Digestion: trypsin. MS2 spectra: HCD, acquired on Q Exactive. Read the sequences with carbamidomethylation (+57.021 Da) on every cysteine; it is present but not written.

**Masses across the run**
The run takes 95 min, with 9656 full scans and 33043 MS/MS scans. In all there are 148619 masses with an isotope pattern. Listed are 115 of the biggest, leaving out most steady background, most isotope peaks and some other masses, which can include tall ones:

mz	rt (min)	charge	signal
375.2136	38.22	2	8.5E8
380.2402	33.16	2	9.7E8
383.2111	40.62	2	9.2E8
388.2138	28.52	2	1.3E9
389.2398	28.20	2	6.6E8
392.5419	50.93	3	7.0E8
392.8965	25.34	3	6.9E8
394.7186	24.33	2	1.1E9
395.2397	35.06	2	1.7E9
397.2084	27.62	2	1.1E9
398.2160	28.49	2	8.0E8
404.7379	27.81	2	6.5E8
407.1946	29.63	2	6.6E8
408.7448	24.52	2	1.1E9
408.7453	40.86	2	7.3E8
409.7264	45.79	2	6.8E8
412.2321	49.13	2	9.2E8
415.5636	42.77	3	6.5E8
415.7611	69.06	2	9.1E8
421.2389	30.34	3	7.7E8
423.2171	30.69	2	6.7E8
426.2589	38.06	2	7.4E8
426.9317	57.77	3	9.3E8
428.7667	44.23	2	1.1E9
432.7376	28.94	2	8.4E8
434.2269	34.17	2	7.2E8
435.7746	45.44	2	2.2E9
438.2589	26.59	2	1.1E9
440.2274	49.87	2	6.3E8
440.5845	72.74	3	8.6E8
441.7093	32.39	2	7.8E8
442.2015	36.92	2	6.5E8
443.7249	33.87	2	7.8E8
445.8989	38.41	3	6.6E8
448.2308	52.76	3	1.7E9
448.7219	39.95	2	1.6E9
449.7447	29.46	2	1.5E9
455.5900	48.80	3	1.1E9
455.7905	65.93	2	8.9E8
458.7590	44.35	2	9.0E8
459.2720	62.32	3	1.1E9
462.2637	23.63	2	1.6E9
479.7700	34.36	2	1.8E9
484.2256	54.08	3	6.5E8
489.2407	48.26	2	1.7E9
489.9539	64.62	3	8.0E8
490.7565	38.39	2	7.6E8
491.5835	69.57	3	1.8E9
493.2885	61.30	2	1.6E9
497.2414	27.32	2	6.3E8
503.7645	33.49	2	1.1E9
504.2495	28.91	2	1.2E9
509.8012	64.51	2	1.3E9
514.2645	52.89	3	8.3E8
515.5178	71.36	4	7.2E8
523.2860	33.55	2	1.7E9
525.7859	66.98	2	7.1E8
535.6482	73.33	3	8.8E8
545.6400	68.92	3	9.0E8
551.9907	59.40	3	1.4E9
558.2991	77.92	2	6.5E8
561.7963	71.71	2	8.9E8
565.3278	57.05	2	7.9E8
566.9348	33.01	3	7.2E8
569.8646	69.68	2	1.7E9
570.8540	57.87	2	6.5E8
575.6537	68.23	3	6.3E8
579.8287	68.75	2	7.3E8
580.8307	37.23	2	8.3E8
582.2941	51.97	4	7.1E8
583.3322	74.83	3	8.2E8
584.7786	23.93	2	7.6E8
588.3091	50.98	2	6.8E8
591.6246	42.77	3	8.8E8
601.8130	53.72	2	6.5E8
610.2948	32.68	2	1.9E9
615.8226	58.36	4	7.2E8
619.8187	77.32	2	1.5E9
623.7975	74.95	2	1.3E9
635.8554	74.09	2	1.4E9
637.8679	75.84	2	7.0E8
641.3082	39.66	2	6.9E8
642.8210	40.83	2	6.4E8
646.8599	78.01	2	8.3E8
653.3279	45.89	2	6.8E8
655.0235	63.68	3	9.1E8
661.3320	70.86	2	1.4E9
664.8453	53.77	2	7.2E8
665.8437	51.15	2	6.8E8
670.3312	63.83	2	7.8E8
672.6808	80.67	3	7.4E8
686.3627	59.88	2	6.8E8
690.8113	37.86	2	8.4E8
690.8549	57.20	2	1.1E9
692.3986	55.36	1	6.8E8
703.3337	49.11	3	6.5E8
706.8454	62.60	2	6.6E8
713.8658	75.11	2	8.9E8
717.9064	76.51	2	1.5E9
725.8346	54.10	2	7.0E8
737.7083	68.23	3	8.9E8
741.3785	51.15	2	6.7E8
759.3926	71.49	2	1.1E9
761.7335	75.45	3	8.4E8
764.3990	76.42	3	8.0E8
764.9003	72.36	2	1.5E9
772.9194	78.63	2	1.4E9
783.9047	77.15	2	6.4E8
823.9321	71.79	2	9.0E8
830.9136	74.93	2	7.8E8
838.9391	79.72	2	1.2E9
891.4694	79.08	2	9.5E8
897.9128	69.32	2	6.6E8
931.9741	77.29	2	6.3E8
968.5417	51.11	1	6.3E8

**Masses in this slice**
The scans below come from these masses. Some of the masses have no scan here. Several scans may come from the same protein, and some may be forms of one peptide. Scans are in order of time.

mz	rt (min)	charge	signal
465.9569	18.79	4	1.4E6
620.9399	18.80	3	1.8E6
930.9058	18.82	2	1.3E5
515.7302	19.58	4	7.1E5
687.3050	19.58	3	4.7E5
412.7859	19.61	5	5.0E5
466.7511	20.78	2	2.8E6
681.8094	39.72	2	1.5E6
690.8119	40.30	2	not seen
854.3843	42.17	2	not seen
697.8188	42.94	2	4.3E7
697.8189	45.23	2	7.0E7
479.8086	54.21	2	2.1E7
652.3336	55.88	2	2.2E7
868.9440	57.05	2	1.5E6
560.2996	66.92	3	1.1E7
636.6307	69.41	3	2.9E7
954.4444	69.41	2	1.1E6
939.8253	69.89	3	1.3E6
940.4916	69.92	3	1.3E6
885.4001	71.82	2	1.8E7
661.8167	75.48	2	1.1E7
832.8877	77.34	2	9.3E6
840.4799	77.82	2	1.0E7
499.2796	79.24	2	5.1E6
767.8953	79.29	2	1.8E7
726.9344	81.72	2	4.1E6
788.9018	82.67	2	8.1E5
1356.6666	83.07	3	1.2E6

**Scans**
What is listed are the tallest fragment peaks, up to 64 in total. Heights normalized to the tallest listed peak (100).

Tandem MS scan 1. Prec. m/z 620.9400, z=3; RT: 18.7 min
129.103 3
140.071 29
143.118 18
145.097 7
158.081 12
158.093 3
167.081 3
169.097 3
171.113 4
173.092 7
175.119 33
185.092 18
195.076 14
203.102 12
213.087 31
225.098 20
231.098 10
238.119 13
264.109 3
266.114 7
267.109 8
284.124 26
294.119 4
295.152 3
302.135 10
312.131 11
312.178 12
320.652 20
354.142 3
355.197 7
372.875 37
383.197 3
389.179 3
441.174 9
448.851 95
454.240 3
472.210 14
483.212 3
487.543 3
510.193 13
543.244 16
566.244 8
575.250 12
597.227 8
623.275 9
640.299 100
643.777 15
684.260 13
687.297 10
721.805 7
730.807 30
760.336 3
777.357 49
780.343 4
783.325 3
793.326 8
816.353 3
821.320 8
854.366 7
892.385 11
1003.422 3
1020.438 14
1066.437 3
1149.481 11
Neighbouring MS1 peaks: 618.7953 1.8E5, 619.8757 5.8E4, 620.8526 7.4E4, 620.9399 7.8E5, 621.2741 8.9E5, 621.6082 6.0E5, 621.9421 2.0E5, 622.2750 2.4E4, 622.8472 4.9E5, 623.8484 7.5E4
Potential peptides:
1) ETAVSSHEQDHPACHR 0.99
Annotated peaks: 640.299 = y5 | 777.357 = y6 | 175.119 = y1 | 213.087 = b2-H2O | 730.807 = y12^2+ | 284.124 = b3-H2O | 320.652 = y5^2+ | 225.098 = internal SH | 143.118 = internal AV-CO | 543.244 = y4 | 643.777 = y10^2+ | 472.210 = y3 | 1020.438 = y8 | 510.193 = internal HEQD | 312.178 = y2 | 575.250 = y9^2+ | 203.102 = a2 | 312.131 = internal SSH | 1149.481 = y9 | 892.385 = y7 | 687.297 = y11^2+ | 302.135 = b3 | 231.098 = b2 | 441.174 = internal SSHE | 623.275 = y5-NH3 | 566.244 = y9-H2O^2+ | 267.109 = internal HE | 173.092 = internal TA | 145.097 = internal TA-CO | 721.805 = y12-H2O^2+ | 171.113 = internal AV | 780.343 = y13^2+ | 294.119 = internal SSH-H2O | 169.097 = internal PA | 760.336 = y6-NH3 | 1003.422 = y8-NH3 | 354.142 = internal SHE | 1066.437 = b10-H2O | 158.093 = y1-NH3 | 383.197 = b4-H2O | 389.179 = y6^2+ | 295.152 = y2-NH3

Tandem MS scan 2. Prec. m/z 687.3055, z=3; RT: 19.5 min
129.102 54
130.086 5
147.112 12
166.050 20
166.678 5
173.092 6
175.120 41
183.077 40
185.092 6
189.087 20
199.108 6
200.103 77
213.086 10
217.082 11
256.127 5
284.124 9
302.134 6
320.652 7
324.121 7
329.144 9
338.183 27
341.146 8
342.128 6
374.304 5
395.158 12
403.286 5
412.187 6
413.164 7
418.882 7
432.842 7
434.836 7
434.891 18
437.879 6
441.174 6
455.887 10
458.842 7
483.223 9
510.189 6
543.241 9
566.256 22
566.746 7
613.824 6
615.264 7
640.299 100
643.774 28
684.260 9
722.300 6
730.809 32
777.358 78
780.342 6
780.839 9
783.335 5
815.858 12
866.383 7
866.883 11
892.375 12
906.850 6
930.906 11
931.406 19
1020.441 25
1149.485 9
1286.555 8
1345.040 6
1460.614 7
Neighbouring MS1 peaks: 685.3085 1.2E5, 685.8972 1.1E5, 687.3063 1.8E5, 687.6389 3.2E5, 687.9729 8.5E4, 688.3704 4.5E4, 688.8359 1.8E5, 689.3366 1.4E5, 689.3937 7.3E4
Compared with scan 1, the neutral mass is about 199.10 Da heavier. The peaks in common include that scan's y5^2+, y6, y7, y8, y9, y10^2+, y12^2+ and y13^2+.
Potential peptides:
1) AQETAVSSHEQDHPACHR 0.99
Annotated peaks: 640.299 = y5 | 777.358 = y6 | 200.103 = b2 | 175.120 = y1 | 183.077 = b2-NH3 | 730.809 = y12^2+ | 643.774 = y10^2+ | 1020.441 = y8 | 931.406 = y16^2+ M+1 | 815.858 = y14^2+ | 892.375 = y7 | 930.906 = y16^2+ | 866.883 = y15^2+ M+1 | 780.839 = y13^2+ M+1 | 284.124 = internal ETA-H2O | 1149.485 = y9 | 329.144 = b3 | 543.241 = y4 | 483.223 = b5-H2O | 1286.555 = y10 | 866.383 = y15^2+ | 1460.614 = y12 | 320.652 = y5^2+ | 413.164 = b4-NH3 | 302.134 = internal ETA | 780.342 = y13^2+ | 722.300 = y12-NH3^2+ | 441.174 = internal SSHE | 173.092 = internal TA

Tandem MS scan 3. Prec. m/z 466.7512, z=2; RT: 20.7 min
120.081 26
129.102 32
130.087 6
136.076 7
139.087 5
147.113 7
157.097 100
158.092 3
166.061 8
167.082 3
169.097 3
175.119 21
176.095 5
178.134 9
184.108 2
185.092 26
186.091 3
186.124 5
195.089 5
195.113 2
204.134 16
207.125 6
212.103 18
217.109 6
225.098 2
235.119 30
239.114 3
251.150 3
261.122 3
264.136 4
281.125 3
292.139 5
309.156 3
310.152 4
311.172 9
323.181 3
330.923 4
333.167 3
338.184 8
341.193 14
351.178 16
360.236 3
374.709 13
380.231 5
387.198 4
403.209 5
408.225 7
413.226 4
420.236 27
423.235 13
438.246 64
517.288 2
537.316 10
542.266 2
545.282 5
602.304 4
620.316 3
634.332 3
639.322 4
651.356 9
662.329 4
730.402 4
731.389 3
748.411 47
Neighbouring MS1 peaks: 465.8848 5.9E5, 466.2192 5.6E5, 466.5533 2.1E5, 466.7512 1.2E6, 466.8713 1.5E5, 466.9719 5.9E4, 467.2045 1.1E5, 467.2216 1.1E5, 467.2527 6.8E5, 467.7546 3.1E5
Potential peptides:
1) SPPNVPHGK 0.99
Annotated peaks: 157.097 = a2 | 438.246 = y4 | 748.411 = y7 | 129.102 = y1-H2O | 235.119 = internal PH | 420.236 = y4-H2O | 185.092 = b2 | 212.103 = internal PN | 204.134 = y2 | 341.193 = y3 | 423.235 = y8^2+ | 374.709 = y7^2+ | 537.316 = y5 | 311.172 = internal PNV | 651.356 = y6 | 147.113 = y1 | 408.225 = internal PPNV | 130.087 = y1-NH3 | 207.125 = internal PH-CO | 292.139 = internal PHG | 186.124 = y2-H2O | 195.089 = internal HG | 545.282 = internal PNVPH | 264.136 = b3-H2O | 602.304 = internal PNVPHG | 731.389 = y7-NH3 | 323.181 = y3-H2O | 634.332 = y6-NH3 | 167.082 = b2-H2O | 309.156 = internal PPN | 184.108 = internal PN-CO | 195.113 = internal PP

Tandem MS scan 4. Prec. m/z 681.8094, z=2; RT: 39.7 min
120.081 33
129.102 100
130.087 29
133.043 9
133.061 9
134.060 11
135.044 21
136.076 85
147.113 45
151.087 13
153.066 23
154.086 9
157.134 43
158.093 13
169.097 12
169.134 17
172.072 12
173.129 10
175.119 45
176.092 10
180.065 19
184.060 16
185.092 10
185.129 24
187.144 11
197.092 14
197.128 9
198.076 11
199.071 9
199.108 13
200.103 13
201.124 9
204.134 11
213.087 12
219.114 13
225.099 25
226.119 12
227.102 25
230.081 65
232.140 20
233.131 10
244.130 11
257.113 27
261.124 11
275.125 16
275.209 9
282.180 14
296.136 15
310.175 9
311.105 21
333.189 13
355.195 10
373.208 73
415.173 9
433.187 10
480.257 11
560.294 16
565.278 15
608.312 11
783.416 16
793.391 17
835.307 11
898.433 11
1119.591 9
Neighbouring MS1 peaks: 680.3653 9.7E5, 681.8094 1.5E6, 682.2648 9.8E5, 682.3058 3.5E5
Potential peptides:
1) AILTECCEAAD(-18.01)K 0.30
Annotated peaks: 129.102 = y1-H2O | 147.113 = y1 | 157.134 = a2 | 130.087 = y1-NH3 | 227.102 = y2-NH3 | 185.129 = b2 | 226.119 = y2-H2O | 244.130 = y2 | 835.307 = y7 | 133.043 = Imm-C(cam)

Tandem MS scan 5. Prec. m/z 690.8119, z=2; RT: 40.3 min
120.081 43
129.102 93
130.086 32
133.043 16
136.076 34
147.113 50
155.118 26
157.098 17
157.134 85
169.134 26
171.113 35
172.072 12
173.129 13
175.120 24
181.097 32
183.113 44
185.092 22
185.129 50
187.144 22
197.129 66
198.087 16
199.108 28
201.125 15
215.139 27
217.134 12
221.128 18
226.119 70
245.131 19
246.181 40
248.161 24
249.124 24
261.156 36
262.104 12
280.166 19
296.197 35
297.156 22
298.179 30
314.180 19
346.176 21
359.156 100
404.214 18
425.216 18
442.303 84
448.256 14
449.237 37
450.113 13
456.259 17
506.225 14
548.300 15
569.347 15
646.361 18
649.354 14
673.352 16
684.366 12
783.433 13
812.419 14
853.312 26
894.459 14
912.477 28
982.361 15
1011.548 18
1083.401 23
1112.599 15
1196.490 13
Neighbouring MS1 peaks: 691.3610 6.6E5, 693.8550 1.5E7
Potential peptides:
1) AILTECCEAADK 0.99
Annotated peaks: 129.102 = y1-H2O | 157.134 = a2 | 147.113 = y1 | 185.129 = b2 | 130.086 = y1-NH3 | 853.312 = y7 | 1083.401 = y9 | 404.214 = y4 | 133.043 = Imm-C(cam) | 982.361 = y8 | 1196.490 = y10
Further peaks fit a co-eluting peptide: GNPTVEVDLHTAK, charge 2, m/z 690.86; its peaks: 172.072 = b2 | 456.259 = y4 | 684.366 = y6 | 783.433 = y7 | 912.477 = y8 | 1011.548 = y9 | 1112.599 = y10

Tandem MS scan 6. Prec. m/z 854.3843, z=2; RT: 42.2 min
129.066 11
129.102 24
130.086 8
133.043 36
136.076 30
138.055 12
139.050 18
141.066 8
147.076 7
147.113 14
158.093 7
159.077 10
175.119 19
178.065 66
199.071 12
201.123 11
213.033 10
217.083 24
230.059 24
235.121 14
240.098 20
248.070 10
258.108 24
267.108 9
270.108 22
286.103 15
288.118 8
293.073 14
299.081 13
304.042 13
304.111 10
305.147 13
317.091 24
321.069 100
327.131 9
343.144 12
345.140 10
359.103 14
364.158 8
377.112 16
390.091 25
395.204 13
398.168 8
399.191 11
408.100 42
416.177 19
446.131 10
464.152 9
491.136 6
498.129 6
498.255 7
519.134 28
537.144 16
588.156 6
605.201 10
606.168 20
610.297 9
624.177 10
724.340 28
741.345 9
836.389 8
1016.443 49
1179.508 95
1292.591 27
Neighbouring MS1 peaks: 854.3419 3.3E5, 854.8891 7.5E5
Potential peptides:
1) ASEQIYYENSQGYR 0.99
Annotated peaks: 1179.508 = y9 | 1016.443 = y8 | 136.076 = Imm-Y | 724.340 = y6 | 1292.591 = y10 | 270.108 = b3-H2O | 175.119 = y1 | 416.177 = b4 | 395.204 = y3 | 159.077 = b2 | 345.140 = internal SEQ | 610.297 = y5 | 327.131 = internal SEQ-H2O | 398.168 = b4-H2O | 288.118 = b3 | 141.066 = b2-H2O | 158.093 = y1-NH3

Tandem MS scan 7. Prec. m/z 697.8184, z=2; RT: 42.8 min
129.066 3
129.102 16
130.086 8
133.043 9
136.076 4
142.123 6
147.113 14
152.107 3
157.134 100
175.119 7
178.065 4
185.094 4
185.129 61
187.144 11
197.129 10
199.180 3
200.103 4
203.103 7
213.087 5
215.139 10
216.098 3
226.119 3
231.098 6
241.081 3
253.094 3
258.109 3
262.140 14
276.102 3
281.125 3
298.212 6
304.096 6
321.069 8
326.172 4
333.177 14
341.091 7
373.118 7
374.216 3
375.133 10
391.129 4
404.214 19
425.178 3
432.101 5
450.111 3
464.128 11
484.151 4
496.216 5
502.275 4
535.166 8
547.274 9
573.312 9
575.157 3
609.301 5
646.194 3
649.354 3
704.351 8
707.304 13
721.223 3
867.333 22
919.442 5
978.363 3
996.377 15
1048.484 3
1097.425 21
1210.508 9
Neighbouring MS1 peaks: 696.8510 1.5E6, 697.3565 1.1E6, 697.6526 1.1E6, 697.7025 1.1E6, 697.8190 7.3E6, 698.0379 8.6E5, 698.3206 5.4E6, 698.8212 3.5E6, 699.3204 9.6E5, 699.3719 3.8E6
Compared with scan 5, the neutral mass is about 14.01 Da heavier. Shared peaks include scan 5's b2, y1 and y4. Moved by the same mass: scan 5's y7 to 867.333, y8 to 996.377, y9 to 1097.425, y10 to 1210.508.
Potential peptides:
1) AILTECCE(+14.02)AADK 0.90
Annotated peaks: 157.134 = a2 | 185.129 = b2 | 867.333 = y7 | 1097.425 = y9 | 404.214 = y4 | 129.102 = y1-H2O | 996.377 = y8 | 262.140 = y2 | 333.177 = y3 | 147.113 = y1 | 707.304 = y6 | 187.144 = internal LT-CO | 464.128 = internal CCE(+14.02) | 215.139 = internal LT | 197.129 = internal LT-H2O | 375.133 = internal CE(+14.02)A | 547.274 = y5 | 133.043 = Imm-C(cam) | 1210.508 = y10 | 535.166 = internal CCE(+14.02)A | 130.086 = y1-NH3 | 321.069 = internal CC | 203.103 = internal TE-CO | 373.118 = internal TEC-H2O | 298.212 = b3 | 231.098 = internal TE | 304.096 = internal CE(+14.02) | 432.101 = internal ECC-H2O | 213.087 = internal TE-H2O | 391.129 = internal TEC | 258.109 = internal AAD | 978.363 = y8-H2O | 276.102 = internal CE(+14.02)-CO | 450.111 = internal ECC

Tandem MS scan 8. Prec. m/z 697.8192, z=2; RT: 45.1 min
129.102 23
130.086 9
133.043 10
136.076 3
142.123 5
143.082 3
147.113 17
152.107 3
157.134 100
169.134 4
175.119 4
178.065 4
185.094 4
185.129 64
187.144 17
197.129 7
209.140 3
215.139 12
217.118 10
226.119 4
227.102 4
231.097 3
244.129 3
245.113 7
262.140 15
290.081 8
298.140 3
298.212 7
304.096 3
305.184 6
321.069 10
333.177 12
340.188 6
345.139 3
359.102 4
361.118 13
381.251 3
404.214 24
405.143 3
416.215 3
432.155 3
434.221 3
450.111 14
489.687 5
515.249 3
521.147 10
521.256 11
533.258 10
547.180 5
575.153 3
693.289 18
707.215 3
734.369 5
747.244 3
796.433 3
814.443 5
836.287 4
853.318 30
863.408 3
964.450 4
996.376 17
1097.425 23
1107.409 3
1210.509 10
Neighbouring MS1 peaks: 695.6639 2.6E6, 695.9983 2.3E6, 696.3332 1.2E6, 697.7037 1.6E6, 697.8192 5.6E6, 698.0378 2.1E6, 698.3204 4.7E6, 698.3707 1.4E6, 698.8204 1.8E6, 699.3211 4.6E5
The same precursor as scan 7, but 2 min later. A modification may sit on another residue here, which would move the fragments between the two sites. The peaks in common include that scan's b3, y1, y2, y3, y4, y8, y9 and y10.
Potential peptides:
1) AILTE(+14.02)CCEAADK 0.90
Annotated peaks: 157.134 = a2 | 185.129 = b2 | 853.318 = y7 | 404.214 = y4 | 129.102 = y1-H2O | 1097.425 = y9 | 693.289 = y6 | 147.113 = y1 | 187.144 = internal LT-CO | 996.376 = y8 | 262.140 = y2 | 450.111 = internal CCE | 361.118 = internal CEA | 215.139 = internal LT | 333.177 = y3 | 521.147 = internal CCEA | 1210.509 = y10 | 133.043 = Imm-C(cam) | 321.069 = internal CC | 533.258 = y5 | 130.086 = y1-NH3 | 290.081 = internal CE | 245.113 = y2-NH3 | 298.212 = b3 | 197.129 = internal LT-H2O | 489.687 = y8-H2O^2+ | 836.287 = y7-NH3 | 432.155 = internal CEAA | 515.249 = y5-H2O | 244.129 = y2-H2O | 405.143 = internal TE(+14.02)C | 143.082 = internal AA | 381.251 = b4-H2O | 304.096 = internal E(+14.02)C

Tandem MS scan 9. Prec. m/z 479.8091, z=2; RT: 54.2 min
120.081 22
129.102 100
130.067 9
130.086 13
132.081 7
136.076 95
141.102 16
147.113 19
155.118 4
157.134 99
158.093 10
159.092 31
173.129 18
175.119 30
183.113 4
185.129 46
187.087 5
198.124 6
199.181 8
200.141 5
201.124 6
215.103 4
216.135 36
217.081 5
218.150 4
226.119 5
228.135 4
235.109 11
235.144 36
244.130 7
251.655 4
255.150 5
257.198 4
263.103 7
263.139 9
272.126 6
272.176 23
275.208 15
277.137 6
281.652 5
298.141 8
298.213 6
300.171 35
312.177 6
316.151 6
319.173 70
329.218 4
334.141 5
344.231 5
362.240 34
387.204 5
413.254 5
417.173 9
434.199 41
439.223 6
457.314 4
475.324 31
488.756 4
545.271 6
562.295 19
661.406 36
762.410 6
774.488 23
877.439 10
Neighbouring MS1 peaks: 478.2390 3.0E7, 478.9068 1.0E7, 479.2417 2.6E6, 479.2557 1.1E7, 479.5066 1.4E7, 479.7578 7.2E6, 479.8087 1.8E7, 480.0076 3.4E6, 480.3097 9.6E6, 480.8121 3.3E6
Potential peptides:
1) ALLWLSKK 0.99
Annotated peaks: 129.102 = y1-H2O | 157.134 = a2 | 185.129 = b2 | 661.406 = y5 | 362.240 = y3 | 159.092 = Imm-W | 475.324 = y4 | 774.488 = y6 | 147.113 = y1 | 275.208 = y2 | 130.086 = y1-NH3 | 298.213 = b3 | 413.254 = internal LLW | 344.231 = y3-H2O | 387.204 = internal WLS | 257.198 = y2-H2O | 329.218 = internal LSK | 457.314 = y4-H2O

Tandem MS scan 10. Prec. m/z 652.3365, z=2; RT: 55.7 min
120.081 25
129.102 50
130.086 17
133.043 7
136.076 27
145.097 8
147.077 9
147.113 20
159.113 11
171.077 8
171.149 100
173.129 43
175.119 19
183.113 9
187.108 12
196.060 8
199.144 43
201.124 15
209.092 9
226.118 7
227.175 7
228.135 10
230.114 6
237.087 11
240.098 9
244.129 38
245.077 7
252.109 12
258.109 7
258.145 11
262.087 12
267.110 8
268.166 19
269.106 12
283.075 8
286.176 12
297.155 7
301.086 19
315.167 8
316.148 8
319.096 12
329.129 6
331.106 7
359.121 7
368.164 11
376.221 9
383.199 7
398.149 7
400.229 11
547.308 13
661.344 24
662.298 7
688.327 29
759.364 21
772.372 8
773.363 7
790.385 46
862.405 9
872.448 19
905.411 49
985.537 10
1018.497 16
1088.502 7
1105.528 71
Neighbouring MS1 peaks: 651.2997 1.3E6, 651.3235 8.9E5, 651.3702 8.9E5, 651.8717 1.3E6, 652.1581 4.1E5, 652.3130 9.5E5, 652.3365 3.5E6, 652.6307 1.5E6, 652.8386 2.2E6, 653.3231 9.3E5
Potential peptides:
1) VVSLDENFRPQ 0.99
Annotated peaks: 171.149 = a2 | 1105.528 = y9 | 905.411 = y7 | 790.385 = y6 | 173.129 = internal SL-CO | 199.144 = b2 | 244.129 = y2 | 120.081 = Imm-F | 661.344 = y5 | 268.166 = b3-H2O | 1018.497 = y8 | 201.124 = internal SL | 187.108 = internal VS | 286.176 = b3 | 400.229 = y3 | 159.113 = internal VS-CO | 183.113 = internal SL-H2O | 147.077 = y1 | 316.148 = internal SLD | 772.372 = y6-H2O | 1088.502 = y9-NH3 | 773.363 = y6-NH3 | 359.121 = internal DEN | 245.077 = internal DE | 226.118 = y2-H2O

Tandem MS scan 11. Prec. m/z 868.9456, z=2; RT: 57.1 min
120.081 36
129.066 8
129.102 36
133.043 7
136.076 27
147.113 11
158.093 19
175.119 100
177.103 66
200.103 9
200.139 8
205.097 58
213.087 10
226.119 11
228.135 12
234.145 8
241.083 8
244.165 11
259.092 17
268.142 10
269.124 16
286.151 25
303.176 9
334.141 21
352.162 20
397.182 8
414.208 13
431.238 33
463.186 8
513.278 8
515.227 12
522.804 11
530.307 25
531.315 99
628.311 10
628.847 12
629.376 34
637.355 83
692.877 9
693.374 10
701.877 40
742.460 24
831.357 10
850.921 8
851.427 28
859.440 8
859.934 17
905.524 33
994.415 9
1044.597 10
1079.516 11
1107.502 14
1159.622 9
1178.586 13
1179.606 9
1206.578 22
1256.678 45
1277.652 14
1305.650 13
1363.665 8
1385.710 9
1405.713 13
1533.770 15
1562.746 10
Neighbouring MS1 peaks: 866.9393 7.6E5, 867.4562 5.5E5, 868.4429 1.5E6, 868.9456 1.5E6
Potential peptides:
1) GFEEPDRYIVVGAQR via the M+1 peak 0.99
Annotated peaks: 175.119 = y1 | 531.315 = y9^2+ | 637.355 = y11^2+ | 177.103 = a2 | 205.097 = b2 | 1256.678 = y11-NH3 | 701.877 = y12^2+ | 120.081 = Imm-F | 629.376 = y6 | 431.238 = y4 | 905.524 = y8 | 136.076 = Imm-Y | 286.151 = y2-NH3 | 530.307 = y5 | 742.460 = y7 | 1206.578 = b10 | 334.141 = b3 | 158.093 = y1-NH3 | 859.934 = precursor-NH3^2+ | 259.092 = internal EE | 1277.652 = a11 | 1107.502 = b9 | 414.208 = y4-NH3 | 1178.586 = a10 | 1305.650 = b11 | 628.847 = y11-NH3^2+ | 228.135 = internal VGA | 1079.516 = a9 | 522.804 = y9-NH3^2+ | 831.357 = b7 | 693.374 = y12-H2O^2+ M+1 | 213.087 = internal PD | 1044.597 = y9-NH3 | 692.877 = y12-H2O^2+ | 200.103 = internal AQ | 1159.622 = y10-NH3 | 303.176 = y2 | 1385.710 = y12-NH3 | 994.415 = b8 | 241.083 = internal EE-H2O | 513.278 = y5-NH3 | 463.186 = b4 | 129.066 = internal GA | 859.440 = precursor-H2O^2+

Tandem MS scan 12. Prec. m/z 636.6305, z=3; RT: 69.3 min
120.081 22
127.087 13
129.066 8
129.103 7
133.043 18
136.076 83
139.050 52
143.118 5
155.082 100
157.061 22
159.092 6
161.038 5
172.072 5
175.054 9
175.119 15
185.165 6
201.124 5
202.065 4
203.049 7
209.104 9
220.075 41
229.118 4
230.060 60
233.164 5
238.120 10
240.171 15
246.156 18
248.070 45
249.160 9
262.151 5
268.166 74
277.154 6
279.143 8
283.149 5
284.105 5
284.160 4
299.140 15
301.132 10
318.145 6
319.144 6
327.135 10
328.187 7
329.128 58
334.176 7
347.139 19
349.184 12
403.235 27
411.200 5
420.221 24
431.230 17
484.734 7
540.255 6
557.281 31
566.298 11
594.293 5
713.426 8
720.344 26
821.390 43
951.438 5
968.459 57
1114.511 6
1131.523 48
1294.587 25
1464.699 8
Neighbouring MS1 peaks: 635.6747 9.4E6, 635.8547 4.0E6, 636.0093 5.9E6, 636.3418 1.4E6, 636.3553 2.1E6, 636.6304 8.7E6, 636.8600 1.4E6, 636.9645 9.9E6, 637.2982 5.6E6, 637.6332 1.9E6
Potential peptides:
1) CSVPGLYYFTYHASSR 0.99
Annotated peaks: 155.082 = internal PG | 136.076 = Imm-Y | 268.166 = internal PGL | 230.060 = b2-H2O | 329.128 = b3-H2O | 968.459 = y8 | 1131.523 = y9 | 248.070 = b2 | 821.390 = y7 | 220.075 = a2 | 557.281 = y5 | 720.344 = y6 | 1294.587 = y10 | 420.221 = y4 | 120.081 = Imm-F | 347.139 = b3 | 133.043 = a1 | 431.230 = internal PGLY | 175.119 = y1 | 299.140 = internal YY-CO | 127.087 = internal PG-CO | 349.184 = y3 | 327.135 = internal YY | 301.132 = internal YH | 249.160 = internal LY-CO | 209.104 = internal HA | 1464.699 = y12 | 279.143 = y5^2+ | 334.176 = internal GLY | 484.734 = y8^2+ | 277.154 = internal LY | 540.255 = y5-NH3 | 319.144 = a3 | 411.200 = y7^2+ | 594.293 = internal PGLYY | 951.438 = y8-NH3 | 262.151 = y2 | 284.160 = internal SVP

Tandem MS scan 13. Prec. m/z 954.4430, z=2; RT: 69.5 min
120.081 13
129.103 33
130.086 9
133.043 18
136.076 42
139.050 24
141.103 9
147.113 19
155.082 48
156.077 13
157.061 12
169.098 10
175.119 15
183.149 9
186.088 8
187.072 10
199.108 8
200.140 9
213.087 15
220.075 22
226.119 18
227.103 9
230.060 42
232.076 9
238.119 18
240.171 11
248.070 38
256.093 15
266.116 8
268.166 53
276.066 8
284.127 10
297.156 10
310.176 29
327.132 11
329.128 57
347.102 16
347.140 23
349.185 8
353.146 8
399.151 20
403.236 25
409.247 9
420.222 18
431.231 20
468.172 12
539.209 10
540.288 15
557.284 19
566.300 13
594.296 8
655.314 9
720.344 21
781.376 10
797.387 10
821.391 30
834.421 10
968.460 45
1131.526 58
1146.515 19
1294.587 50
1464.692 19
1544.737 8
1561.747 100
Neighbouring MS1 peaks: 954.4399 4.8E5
Same neutral mass as scan 12, in a different charge state and at about the same time. Shared peaks include scan 12's y4, y5, y6, y7, y8, y9, y10 and y12.
Potential peptides:
1) CSVPGLYYFTYHASSR 0.99
Annotated peaks: 1561.747 = y13 | 1131.526 = y9 | 329.128 = b3-H2O | 268.166 = internal PGL | 1294.587 = y10 | 155.082 = internal PG | 968.460 = y8 | 230.060 = b2-H2O | 136.076 = Imm-Y | 248.070 = b2 | 821.391 = y7 | 347.140 = b3 | 220.075 = a2 | 720.344 = y6 | 431.231 = internal PGLY | 1464.692 = y12 | 557.284 = y5 | 420.222 = y4 | 133.043 = a1 | 175.119 = y1 | 120.081 = Imm-F | 781.376 = y13^2+ | 349.185 = y3 | 594.296 = internal PGLYY

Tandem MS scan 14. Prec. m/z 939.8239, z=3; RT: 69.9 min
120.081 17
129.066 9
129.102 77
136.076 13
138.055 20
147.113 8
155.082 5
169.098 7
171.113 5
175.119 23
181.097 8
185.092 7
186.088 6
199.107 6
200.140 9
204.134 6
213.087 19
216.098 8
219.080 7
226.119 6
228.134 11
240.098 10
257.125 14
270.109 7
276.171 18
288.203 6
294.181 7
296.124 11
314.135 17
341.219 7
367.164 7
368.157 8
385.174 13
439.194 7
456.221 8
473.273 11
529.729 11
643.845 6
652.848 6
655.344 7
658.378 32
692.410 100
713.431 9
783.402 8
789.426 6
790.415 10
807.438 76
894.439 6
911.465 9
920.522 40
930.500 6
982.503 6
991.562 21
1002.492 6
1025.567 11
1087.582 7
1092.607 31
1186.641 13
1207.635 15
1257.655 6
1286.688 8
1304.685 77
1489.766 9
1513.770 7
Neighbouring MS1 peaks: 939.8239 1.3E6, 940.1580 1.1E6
Potential peptides:
1) FKPTLSQQQQAAGQPDTALN(+0.98)GSFIIR 0.99
Annotated peaks: 692.410 = y6 | 1304.685 = y12 | 807.438 = y7 | 920.522 = y8 | 1092.607 = y10 | 175.119 = y1 | 991.562 = y9 | 213.087 = internal PD | 276.171 = b2 | 314.135 = internal PDT | 120.081 = Imm-F | 1207.635 = y11 | 257.125 = internal QQ | 385.174 = internal PDTA | 296.124 = internal PDT-H2O | 790.415 = y7-NH3 | 1489.766 = y14 | 129.066 = internal AG | 216.098 = internal SQ | 456.221 = internal QQQA | 181.097 = internal PT-H2O | 655.344 = internal PTLSQQ | 185.092 = internal PD-CO | 1513.770 = b14 | 294.181 = b5^2+ | 199.107 = internal PT | 652.848 = y12^2+ | 643.845 = y12-H2O^2+ | 186.088 = internal GQ | 226.119 = internal QP | 288.203 = y2 | 1257.655 = b11 | 930.500 = b8 | 789.426 = y7-H2O | 171.113 = internal PT-CO

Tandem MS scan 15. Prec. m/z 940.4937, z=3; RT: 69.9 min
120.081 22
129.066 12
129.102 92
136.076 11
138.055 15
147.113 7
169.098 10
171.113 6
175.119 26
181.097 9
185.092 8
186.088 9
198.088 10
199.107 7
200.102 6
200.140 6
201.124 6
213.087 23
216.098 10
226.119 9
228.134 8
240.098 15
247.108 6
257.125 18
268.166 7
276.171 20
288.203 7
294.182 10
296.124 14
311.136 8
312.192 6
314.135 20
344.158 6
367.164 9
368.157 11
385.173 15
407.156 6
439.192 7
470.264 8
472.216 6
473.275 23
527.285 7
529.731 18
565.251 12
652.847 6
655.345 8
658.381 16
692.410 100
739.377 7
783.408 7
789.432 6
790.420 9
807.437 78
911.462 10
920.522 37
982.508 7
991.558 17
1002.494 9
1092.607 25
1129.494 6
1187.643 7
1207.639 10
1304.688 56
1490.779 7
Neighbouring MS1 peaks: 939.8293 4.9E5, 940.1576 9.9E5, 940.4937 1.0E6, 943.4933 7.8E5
Potential peptides:
1) FKPTLSQQQQAAGQPDTALN(+0.98)GSFIIR via the M+2 peak 0.40
Annotated peaks: 692.410 = y6 | 807.437 = y7 | 1304.688 = y12 | 920.522 = y8 | 175.119 = y1 | 1092.607 = y10 | 213.087 = internal PD | 120.081 = Imm-F | 276.171 = b2 | 314.135 = internal PDT | 257.125 = internal QQ | 991.558 = y9 | 385.173 = internal PDTA | 296.124 = internal PDT-H2O | 129.066 = internal AG | 198.088 = internal SQ-H2O | 216.098 = internal SQ | 294.182 = b5^2+ | 1207.639 = y11 | 181.097 = internal PT-H2O | 226.119 = internal QP | 186.088 = internal GQ | 185.092 = internal PD-CO | 655.345 = internal PTLSQQ | 527.285 = internal PTLSQ | 199.107 = internal PT | 288.203 = y2 | 407.156 = internal N(+0.98)GSF | 201.124 = internal LS | 312.192 = internal PTL | 344.158 = internal SQQ | 789.432 = y7-H2O | 171.113 = internal PT-CO | 200.102 = internal QA | 472.216 = internal SQQQ | 652.847 = y12^2+

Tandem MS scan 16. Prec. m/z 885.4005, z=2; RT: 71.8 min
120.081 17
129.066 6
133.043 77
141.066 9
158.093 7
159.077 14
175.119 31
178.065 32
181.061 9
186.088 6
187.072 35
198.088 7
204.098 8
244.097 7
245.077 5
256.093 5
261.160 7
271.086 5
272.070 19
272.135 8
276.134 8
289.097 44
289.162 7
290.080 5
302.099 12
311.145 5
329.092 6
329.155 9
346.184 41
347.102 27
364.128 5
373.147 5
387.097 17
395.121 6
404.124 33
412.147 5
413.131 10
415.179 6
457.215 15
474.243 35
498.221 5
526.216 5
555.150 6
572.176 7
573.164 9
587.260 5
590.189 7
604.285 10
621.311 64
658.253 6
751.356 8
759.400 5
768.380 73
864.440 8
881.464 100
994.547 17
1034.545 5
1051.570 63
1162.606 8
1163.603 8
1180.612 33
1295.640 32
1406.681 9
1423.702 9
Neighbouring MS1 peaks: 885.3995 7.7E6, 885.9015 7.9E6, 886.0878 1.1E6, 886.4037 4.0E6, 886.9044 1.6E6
Potential peptides:
1) GECQDEGILFFQGNR 0.99
Annotated peaks: 881.464 = y7 | 133.043 = Imm-C(cam) | 768.380 = y6 | 621.311 = y5 | 1051.570 = y9 | 289.097 = internal CQ | 346.184 = y3 | 187.072 = b2 | 474.243 = y4 | 404.124 = internal CQD | 1180.612 = y10 | 1295.640 = y11 | 175.119 = y1 | 347.102 = b3 | 272.070 = internal EC-H2O | 994.547 = y8 | 120.081 = Imm-F | 457.215 = y4-NH3 | 159.077 = a2 | 302.099 = internal DEG | 604.285 = y5-NH3 | 1423.702 = y12 | 1406.681 = y12-NH3 | 573.164 = b5-NH3 | 329.155 = y3-NH3 | 1163.603 = y10-H2O M+1 | 276.134 = internal FQ | 1162.606 = y10-H2O | 864.440 = y7-NH3 | 751.356 = y6-NH3 | 272.135 = y2-NH3 | 158.093 = y1-NH3 | 590.189 = b5 | 289.162 = y2 | 261.160 = internal LF | 572.176 = b5-H2O | 329.092 = b3-H2O | 415.179 = internal DEGI | 186.088 = internal QG | 245.077 = internal DE | 290.080 = internal EC | 1034.545 = y9-NH3

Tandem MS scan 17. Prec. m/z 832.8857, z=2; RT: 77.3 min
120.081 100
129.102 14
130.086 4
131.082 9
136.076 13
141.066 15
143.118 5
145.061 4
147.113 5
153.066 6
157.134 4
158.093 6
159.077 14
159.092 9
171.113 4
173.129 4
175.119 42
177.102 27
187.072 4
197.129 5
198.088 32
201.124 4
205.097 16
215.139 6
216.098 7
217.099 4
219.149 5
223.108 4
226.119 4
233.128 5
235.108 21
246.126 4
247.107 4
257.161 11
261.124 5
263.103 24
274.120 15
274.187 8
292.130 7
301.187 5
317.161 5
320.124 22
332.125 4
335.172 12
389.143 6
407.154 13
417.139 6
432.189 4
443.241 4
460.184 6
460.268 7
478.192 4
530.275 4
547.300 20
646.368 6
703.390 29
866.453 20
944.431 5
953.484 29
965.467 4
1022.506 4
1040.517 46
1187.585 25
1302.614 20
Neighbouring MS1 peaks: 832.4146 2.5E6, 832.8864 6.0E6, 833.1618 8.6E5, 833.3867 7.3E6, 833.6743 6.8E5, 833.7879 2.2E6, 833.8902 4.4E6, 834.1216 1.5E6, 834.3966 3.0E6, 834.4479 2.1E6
Potential peptides:
1) ASGFDFSSYGVSWVR 0.90
Annotated peaks: 120.081 = Imm-F | 1040.517 = y9 | 175.119 = y1 | 198.088 = b3-H2O | 703.390 = y6 | 953.484 = y8 | 177.102 = internal GF-CO | 1187.585 = y10 | 263.103 = internal FD | 320.124 = internal GFD | 235.108 = internal FS | 547.300 = y4 | 866.453 = y7 | 1302.614 = y11 | 205.097 = internal GF | 141.066 = b2-H2O | 274.120 = internal SW | 159.077 = b2 | 407.154 = internal SGFD | 136.076 = Imm-Y | 257.161 = y2-NH3 | 159.092 = Imm-W | 131.082 = a2 | 274.187 = y2 | 292.130 = internal SGF | 460.268 = y3 | 216.098 = b3 | 460.184 = b5-H2O | 158.093 = y1-NH3 | 646.368 = y5 | 145.061 = internal SG | 530.275 = y4-NH3 | 443.241 = y3-NH3 | 478.192 = b5 | 1022.506 = y9-H2O | 217.099 = internal FS-H2O | 246.126 = internal SW-CO

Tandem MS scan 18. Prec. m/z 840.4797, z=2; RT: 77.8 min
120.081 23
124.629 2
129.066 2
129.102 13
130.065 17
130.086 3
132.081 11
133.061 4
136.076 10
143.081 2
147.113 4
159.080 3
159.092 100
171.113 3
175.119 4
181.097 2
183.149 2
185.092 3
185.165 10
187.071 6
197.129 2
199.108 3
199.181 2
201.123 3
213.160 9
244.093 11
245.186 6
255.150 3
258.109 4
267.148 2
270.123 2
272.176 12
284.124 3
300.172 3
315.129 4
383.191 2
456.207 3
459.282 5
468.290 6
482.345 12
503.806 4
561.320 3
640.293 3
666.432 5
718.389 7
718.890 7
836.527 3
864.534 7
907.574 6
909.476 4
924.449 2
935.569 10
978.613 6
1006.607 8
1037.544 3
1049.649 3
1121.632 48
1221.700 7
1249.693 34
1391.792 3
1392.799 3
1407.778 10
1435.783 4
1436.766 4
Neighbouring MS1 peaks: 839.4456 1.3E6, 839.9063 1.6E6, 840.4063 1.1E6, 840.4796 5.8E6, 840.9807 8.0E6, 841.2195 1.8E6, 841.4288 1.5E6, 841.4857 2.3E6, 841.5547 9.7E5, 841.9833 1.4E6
Potential peptides:
1) VLLRPSPTAADQWIL 0.99
Annotated peaks: 159.092 = Imm-W | 1121.632 = b11 | 1249.693 = b12 | 482.345 = b4 | 272.176 = internal WI-CO | 244.093 = internal DQ | 935.569 = b9 | 1407.778 = a13 | 185.165 = a2 | 213.160 = b2 | 1006.607 = b10 | 718.890 = b13^2+ M+1 | 718.389 = b13^2+ | 1221.700 = a12 | 864.534 = b8 | 978.613 = a10 | 245.186 = y2 | 187.071 = internal AD | 468.290 = b9^2+ | 907.574 = a9 | 666.432 = b6 | 459.282 = b9-H2O^2+ | 315.129 = internal ADQ | 503.806 = b10^2+ | 1435.783 = b13 | 258.109 = internal AAD | 300.172 = internal WI | 456.207 = internal PTAAD | 185.092 = internal PS | 561.320 = b11^2+ | 171.113 = internal PT-CO | 199.108 = internal PT | 143.081 = internal AA | 383.191 = internal PSPT | 181.097 = internal PT-H2O

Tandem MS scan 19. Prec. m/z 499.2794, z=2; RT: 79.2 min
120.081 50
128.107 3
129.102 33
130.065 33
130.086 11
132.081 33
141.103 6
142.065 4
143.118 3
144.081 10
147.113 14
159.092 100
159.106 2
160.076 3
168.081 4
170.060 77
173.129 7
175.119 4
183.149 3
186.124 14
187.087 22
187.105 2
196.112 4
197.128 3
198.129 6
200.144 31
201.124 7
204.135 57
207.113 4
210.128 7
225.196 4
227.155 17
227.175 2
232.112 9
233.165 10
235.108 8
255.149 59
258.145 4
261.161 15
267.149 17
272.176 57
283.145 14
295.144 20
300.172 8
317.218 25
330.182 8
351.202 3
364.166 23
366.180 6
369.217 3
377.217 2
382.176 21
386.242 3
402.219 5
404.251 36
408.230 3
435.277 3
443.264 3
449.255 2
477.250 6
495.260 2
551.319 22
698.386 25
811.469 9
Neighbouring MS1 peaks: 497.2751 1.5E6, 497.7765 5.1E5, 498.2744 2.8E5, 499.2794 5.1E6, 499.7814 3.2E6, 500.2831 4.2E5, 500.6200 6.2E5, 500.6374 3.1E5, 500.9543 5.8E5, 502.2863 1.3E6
Potential peptides:
1) WLFFSLGK 0.99
Annotated peaks: 159.092 = Imm-W | 204.135 = y2 | 272.176 = a2 | 120.081 = Imm-F | 404.251 = y4 | 129.102 = y1-H2O | 317.218 = y3 | 698.386 = y6 | 364.166 = internal FFS-H2O | 551.319 = y5 | 382.176 = internal FFS | 295.144 = internal FF | 267.149 = internal FF-CO | 261.161 = internal LF | 147.113 = y1 | 186.124 = y2-H2O | 130.086 = y1-NH3 | 233.165 = internal LF-CO | 811.469 = y7 | 235.108 = internal FS | 300.172 = b2 | 201.124 = internal SL | 173.129 = internal SL-CO | 207.113 = internal FS-CO | 258.145 = internal SLG | 408.230 = internal LFF | 386.242 = y4-H2O | 187.105 = y2-NH3 | 495.260 = internal LFFS

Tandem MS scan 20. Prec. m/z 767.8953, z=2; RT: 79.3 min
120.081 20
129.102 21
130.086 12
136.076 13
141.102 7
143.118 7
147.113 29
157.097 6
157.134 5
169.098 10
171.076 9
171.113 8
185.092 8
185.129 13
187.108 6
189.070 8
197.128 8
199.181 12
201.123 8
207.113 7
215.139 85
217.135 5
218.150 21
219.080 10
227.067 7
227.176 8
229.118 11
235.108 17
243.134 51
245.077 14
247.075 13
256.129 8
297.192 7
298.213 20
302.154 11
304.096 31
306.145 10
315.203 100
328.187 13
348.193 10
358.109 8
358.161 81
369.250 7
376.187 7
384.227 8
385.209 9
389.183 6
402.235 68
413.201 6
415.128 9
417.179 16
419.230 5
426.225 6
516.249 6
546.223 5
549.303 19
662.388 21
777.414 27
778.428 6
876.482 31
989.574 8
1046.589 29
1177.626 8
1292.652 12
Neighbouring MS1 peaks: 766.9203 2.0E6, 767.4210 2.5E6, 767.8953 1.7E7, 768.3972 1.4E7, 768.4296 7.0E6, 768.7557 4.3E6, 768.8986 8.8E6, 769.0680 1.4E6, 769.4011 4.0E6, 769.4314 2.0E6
Potential peptides:
1) LEDMGLVDLFSPAK 0.99
Annotated peaks: 315.203 = y3 | 215.139 = a2 | 358.161 = b3 | 402.235 = y4 | 243.134 = b2 | 304.096 = internal DMG | 876.482 = y8 | 1046.589 = y10 | 147.113 = y1 | 777.414 = y7 | 662.388 = y6 | 218.150 = y2 | 129.102 = y1-H2O | 120.081 = Imm-F | 549.303 = y5 | 235.108 = internal FS | 417.179 = internal DMGL | 245.077 = internal ED | 247.075 = internal DM | 328.187 = internal LVD | 1292.652 = y12 | 130.086 = y1-NH3 | 302.154 = internal MGL | 229.118 = internal DL | 169.098 = internal PA | 348.193 = internal LFS | 219.080 = internal DM-CO | 385.209 = y4-NH3 | 1177.626 = y11 | 201.123 = y2-NH3 | 384.227 = y4-H2O | 171.113 = internal GL | 256.129 = internal SPA | 185.092 = internal SP | 989.574 = y9 | 189.070 = internal MG | 376.187 = internal DLF | 143.118 = internal GL-CO | 227.067 = internal ED-H2O | 207.113 = internal FS-CO | 297.192 = y3-H2O | 141.102 = internal PA-CO | 157.097 = internal SP-CO | 546.223 = b5

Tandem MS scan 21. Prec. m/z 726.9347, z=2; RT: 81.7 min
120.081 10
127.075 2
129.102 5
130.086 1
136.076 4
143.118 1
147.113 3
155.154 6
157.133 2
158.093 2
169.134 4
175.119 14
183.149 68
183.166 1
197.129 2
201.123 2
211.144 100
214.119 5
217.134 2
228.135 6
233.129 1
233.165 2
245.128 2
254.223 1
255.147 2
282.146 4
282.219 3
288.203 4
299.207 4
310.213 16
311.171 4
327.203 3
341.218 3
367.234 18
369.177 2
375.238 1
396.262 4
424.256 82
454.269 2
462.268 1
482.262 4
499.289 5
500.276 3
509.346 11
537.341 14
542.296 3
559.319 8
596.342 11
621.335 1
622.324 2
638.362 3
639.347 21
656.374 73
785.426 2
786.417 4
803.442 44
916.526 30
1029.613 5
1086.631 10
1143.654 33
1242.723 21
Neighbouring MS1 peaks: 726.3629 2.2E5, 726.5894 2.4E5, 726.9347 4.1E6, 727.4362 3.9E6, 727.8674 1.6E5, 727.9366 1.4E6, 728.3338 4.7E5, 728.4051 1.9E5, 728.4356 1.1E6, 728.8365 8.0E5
Potential peptides:
1) (+26.02)-LAVGGLLFPPSSLR 0.90
Annotated peaks: 211.144 = b2 | 424.256 = b5 | 656.374 = y6 | 183.149 = a2 | 803.442 = y7 | 1143.654 = y11 | 916.526 = y8 | 639.347 = y6-NH3 | 1242.723 = y12 | 367.234 = b4 | 310.213 = b3 | 175.119 = y1 | 537.341 = b6 | 509.346 = a6 | 120.081 = Imm-F | 1086.631 = y10 | 559.319 = y5 | 228.135 = internal AVG | 214.119 = internal VGG | 1029.613 = y9 | 786.417 = y7-NH3 | 396.262 = a5 | 288.203 = y2 | 482.262 = internal PPSSL | 282.146 = internal PPS | 327.203 = internal VGGL | 638.362 = y6-H2O | 542.296 = y5-NH3 | 282.219 = a3 | 341.218 = internal GGLL | 201.123 = internal SL | 217.134 = internal FP-CO | 245.128 = internal FP | 369.177 = internal PPSS | 158.093 = y1-NH3 | 785.426 = y7-H2O | 375.238 = y3 | 462.268 = y4

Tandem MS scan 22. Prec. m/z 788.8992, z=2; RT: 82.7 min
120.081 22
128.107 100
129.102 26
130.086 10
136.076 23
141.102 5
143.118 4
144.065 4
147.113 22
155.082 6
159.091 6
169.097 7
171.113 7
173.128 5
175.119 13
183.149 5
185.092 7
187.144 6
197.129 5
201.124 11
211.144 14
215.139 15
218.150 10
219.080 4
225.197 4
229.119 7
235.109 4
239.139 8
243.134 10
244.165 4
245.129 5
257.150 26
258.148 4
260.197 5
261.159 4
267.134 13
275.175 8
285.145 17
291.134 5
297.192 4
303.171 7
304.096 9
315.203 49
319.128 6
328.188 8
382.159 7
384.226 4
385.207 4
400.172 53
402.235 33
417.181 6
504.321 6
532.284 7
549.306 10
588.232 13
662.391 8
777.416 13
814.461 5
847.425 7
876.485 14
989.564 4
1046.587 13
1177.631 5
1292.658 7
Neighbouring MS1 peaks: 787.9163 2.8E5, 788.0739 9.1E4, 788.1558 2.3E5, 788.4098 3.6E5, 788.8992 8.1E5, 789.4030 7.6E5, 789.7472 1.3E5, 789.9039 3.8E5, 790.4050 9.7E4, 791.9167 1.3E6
Relative to scan 20, this peptide measures about 42.01 Da heavier. Recurring here: that scan's y5, y6, y7, y8, y9, y10, y11 and y12. Moved by the same mass: scan 20's b2 to 285.145, b3 to 400.172, b5 to 588.232.
Potential peptides:
1) (+42.01)-LEDMGLVDLFSPAK 0.85
Annotated peaks: 128.107 = a1 | 400.172 = b3 | 315.203 = y3 | 402.235 = y4 | 257.150 = a2 | 129.102 = y1-H2O | 120.081 = Imm-F | 147.113 = y1 | 285.145 = b2 | 876.485 = y8 | 1046.587 = y10 | 777.416 = y7 | 267.134 = b2-H2O | 588.232 = b5 | 201.124 = y2-NH3 | 549.306 = y5 | 130.086 = y1-NH3 | 218.150 = y2 | 304.096 = internal DMG | 328.188 = internal LVD | 662.391 = y6 | 171.113 = internal GL | 229.119 = internal DL | 382.159 = b3-H2O | 1292.658 = y12 | 185.092 = internal SP | 169.097 = internal PA | 417.181 = internal DMGL | 1177.631 = y11 | 141.102 = internal PA-CO | 385.207 = y4-NH3 | 143.118 = internal GL-CO | 235.109 = internal FS | 989.564 = y9 | 297.192 = y3-H2O | 384.226 = y4-H2O | 261.159 = internal LF

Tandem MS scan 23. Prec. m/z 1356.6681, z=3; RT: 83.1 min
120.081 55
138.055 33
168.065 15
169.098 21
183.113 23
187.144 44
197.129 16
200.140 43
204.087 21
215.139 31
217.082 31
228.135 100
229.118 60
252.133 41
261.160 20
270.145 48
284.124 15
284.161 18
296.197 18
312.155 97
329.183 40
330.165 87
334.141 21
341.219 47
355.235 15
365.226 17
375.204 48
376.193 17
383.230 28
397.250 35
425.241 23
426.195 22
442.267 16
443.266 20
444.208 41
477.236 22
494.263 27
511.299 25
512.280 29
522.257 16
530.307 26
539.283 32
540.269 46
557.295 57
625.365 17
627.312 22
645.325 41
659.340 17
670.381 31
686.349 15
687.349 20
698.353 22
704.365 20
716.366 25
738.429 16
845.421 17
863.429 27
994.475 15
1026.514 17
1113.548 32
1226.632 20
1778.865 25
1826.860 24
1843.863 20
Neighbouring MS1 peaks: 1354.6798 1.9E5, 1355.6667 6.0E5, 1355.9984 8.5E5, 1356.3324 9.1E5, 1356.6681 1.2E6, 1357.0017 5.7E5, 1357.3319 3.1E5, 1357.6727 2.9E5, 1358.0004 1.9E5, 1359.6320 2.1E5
Potential peptides:
1) IDTINLFPATLFDAFM(+15.99)VAQNPGEWMLSCQNLNHLK via the M+3 peak 0.65
2) IDTINLFPATLFDAFMVAQNPGEWM(+15.99)LSCQNLNHLK via the M+3 peak 0.15
Annotated peaks, assuming the first: 312.155 = b3-H2O | 330.165 = b3 | 229.118 = b2 | 557.295 = b5 | 120.081 = Imm-F | 375.204 = internal NLF | 270.145 = internal PAT | 341.219 = internal INL | 540.269 = b5-NH3 | 645.325 = internal PATLFD | 252.133 = internal PAT-H2O | 444.208 = internal DTIN | 329.183 = internal TIN | 539.283 = b5-H2O | 1113.548 = y9 | 670.381 = b6 | 383.230 = internal PATL | 511.299 = y4 | 1826.860 = y15 | 425.241 = b4-H2O | 477.236 = internal TLFD | 334.141 = internal FDA | 1226.632 = y10 | 1026.514 = y8 | 738.429 = y6 | 442.267 = internal TINL | 284.124 = internal PGE

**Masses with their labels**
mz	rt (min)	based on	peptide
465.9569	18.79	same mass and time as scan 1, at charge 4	ETAVSSHEQDHPACHR
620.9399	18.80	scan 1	ETAVSSHEQDHPACHR
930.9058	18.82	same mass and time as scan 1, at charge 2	ETAVSSHEQDHPACHR
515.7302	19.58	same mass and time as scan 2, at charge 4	AQETAVSSHEQDHPACHR
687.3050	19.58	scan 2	AQETAVSSHEQDHPACHR
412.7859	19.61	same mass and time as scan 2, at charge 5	AQETAVSSHEQDHPACHR
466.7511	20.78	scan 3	SPPNVPHGK
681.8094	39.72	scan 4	AILTECCEAAD(-18.01)K (only a guess)
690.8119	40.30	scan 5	AILTECCEAADK
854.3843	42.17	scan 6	ASEQIYYENSQGYR
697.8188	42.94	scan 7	AILTECCE(+14.02)AADK
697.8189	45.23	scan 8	AILTE(+14.02)CCEAADK
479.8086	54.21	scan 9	ALLWLSKK
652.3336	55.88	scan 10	VVSLDENFRPQ
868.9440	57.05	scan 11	GFEEPDRYIVVGAQR via the M+1 peak
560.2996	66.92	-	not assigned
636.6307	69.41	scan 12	CSVPGLYYFTYHASSR
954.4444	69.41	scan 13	CSVPGLYYFTYHASSR
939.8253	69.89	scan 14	FKPTLSQQQQAAGQPDTALN(+0.98)GSFIIR
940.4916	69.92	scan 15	FKPTLSQQQQAAGQPDTALN(+0.98)GSFIIR via the M+2 peak (only a guess)
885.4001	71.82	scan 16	GECQDEGILFFQGNR
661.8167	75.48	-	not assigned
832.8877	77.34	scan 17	ASGFDFSSYGVSWVR
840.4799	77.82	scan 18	VLLRPSPTAADQWIL
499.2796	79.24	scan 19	WLFFSLGK
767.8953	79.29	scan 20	LEDMGLVDLFSPAK
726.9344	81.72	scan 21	(+26.02)-LAVGGLLFPPSSLR
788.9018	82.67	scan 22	(+42.01)-LEDMGLVDLFSPAK
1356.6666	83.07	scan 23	IDTINLFPATLFDAFM(+15.99)VAQNPGEWMLSCQNLNHLK via the M+3 peak (site uncertain)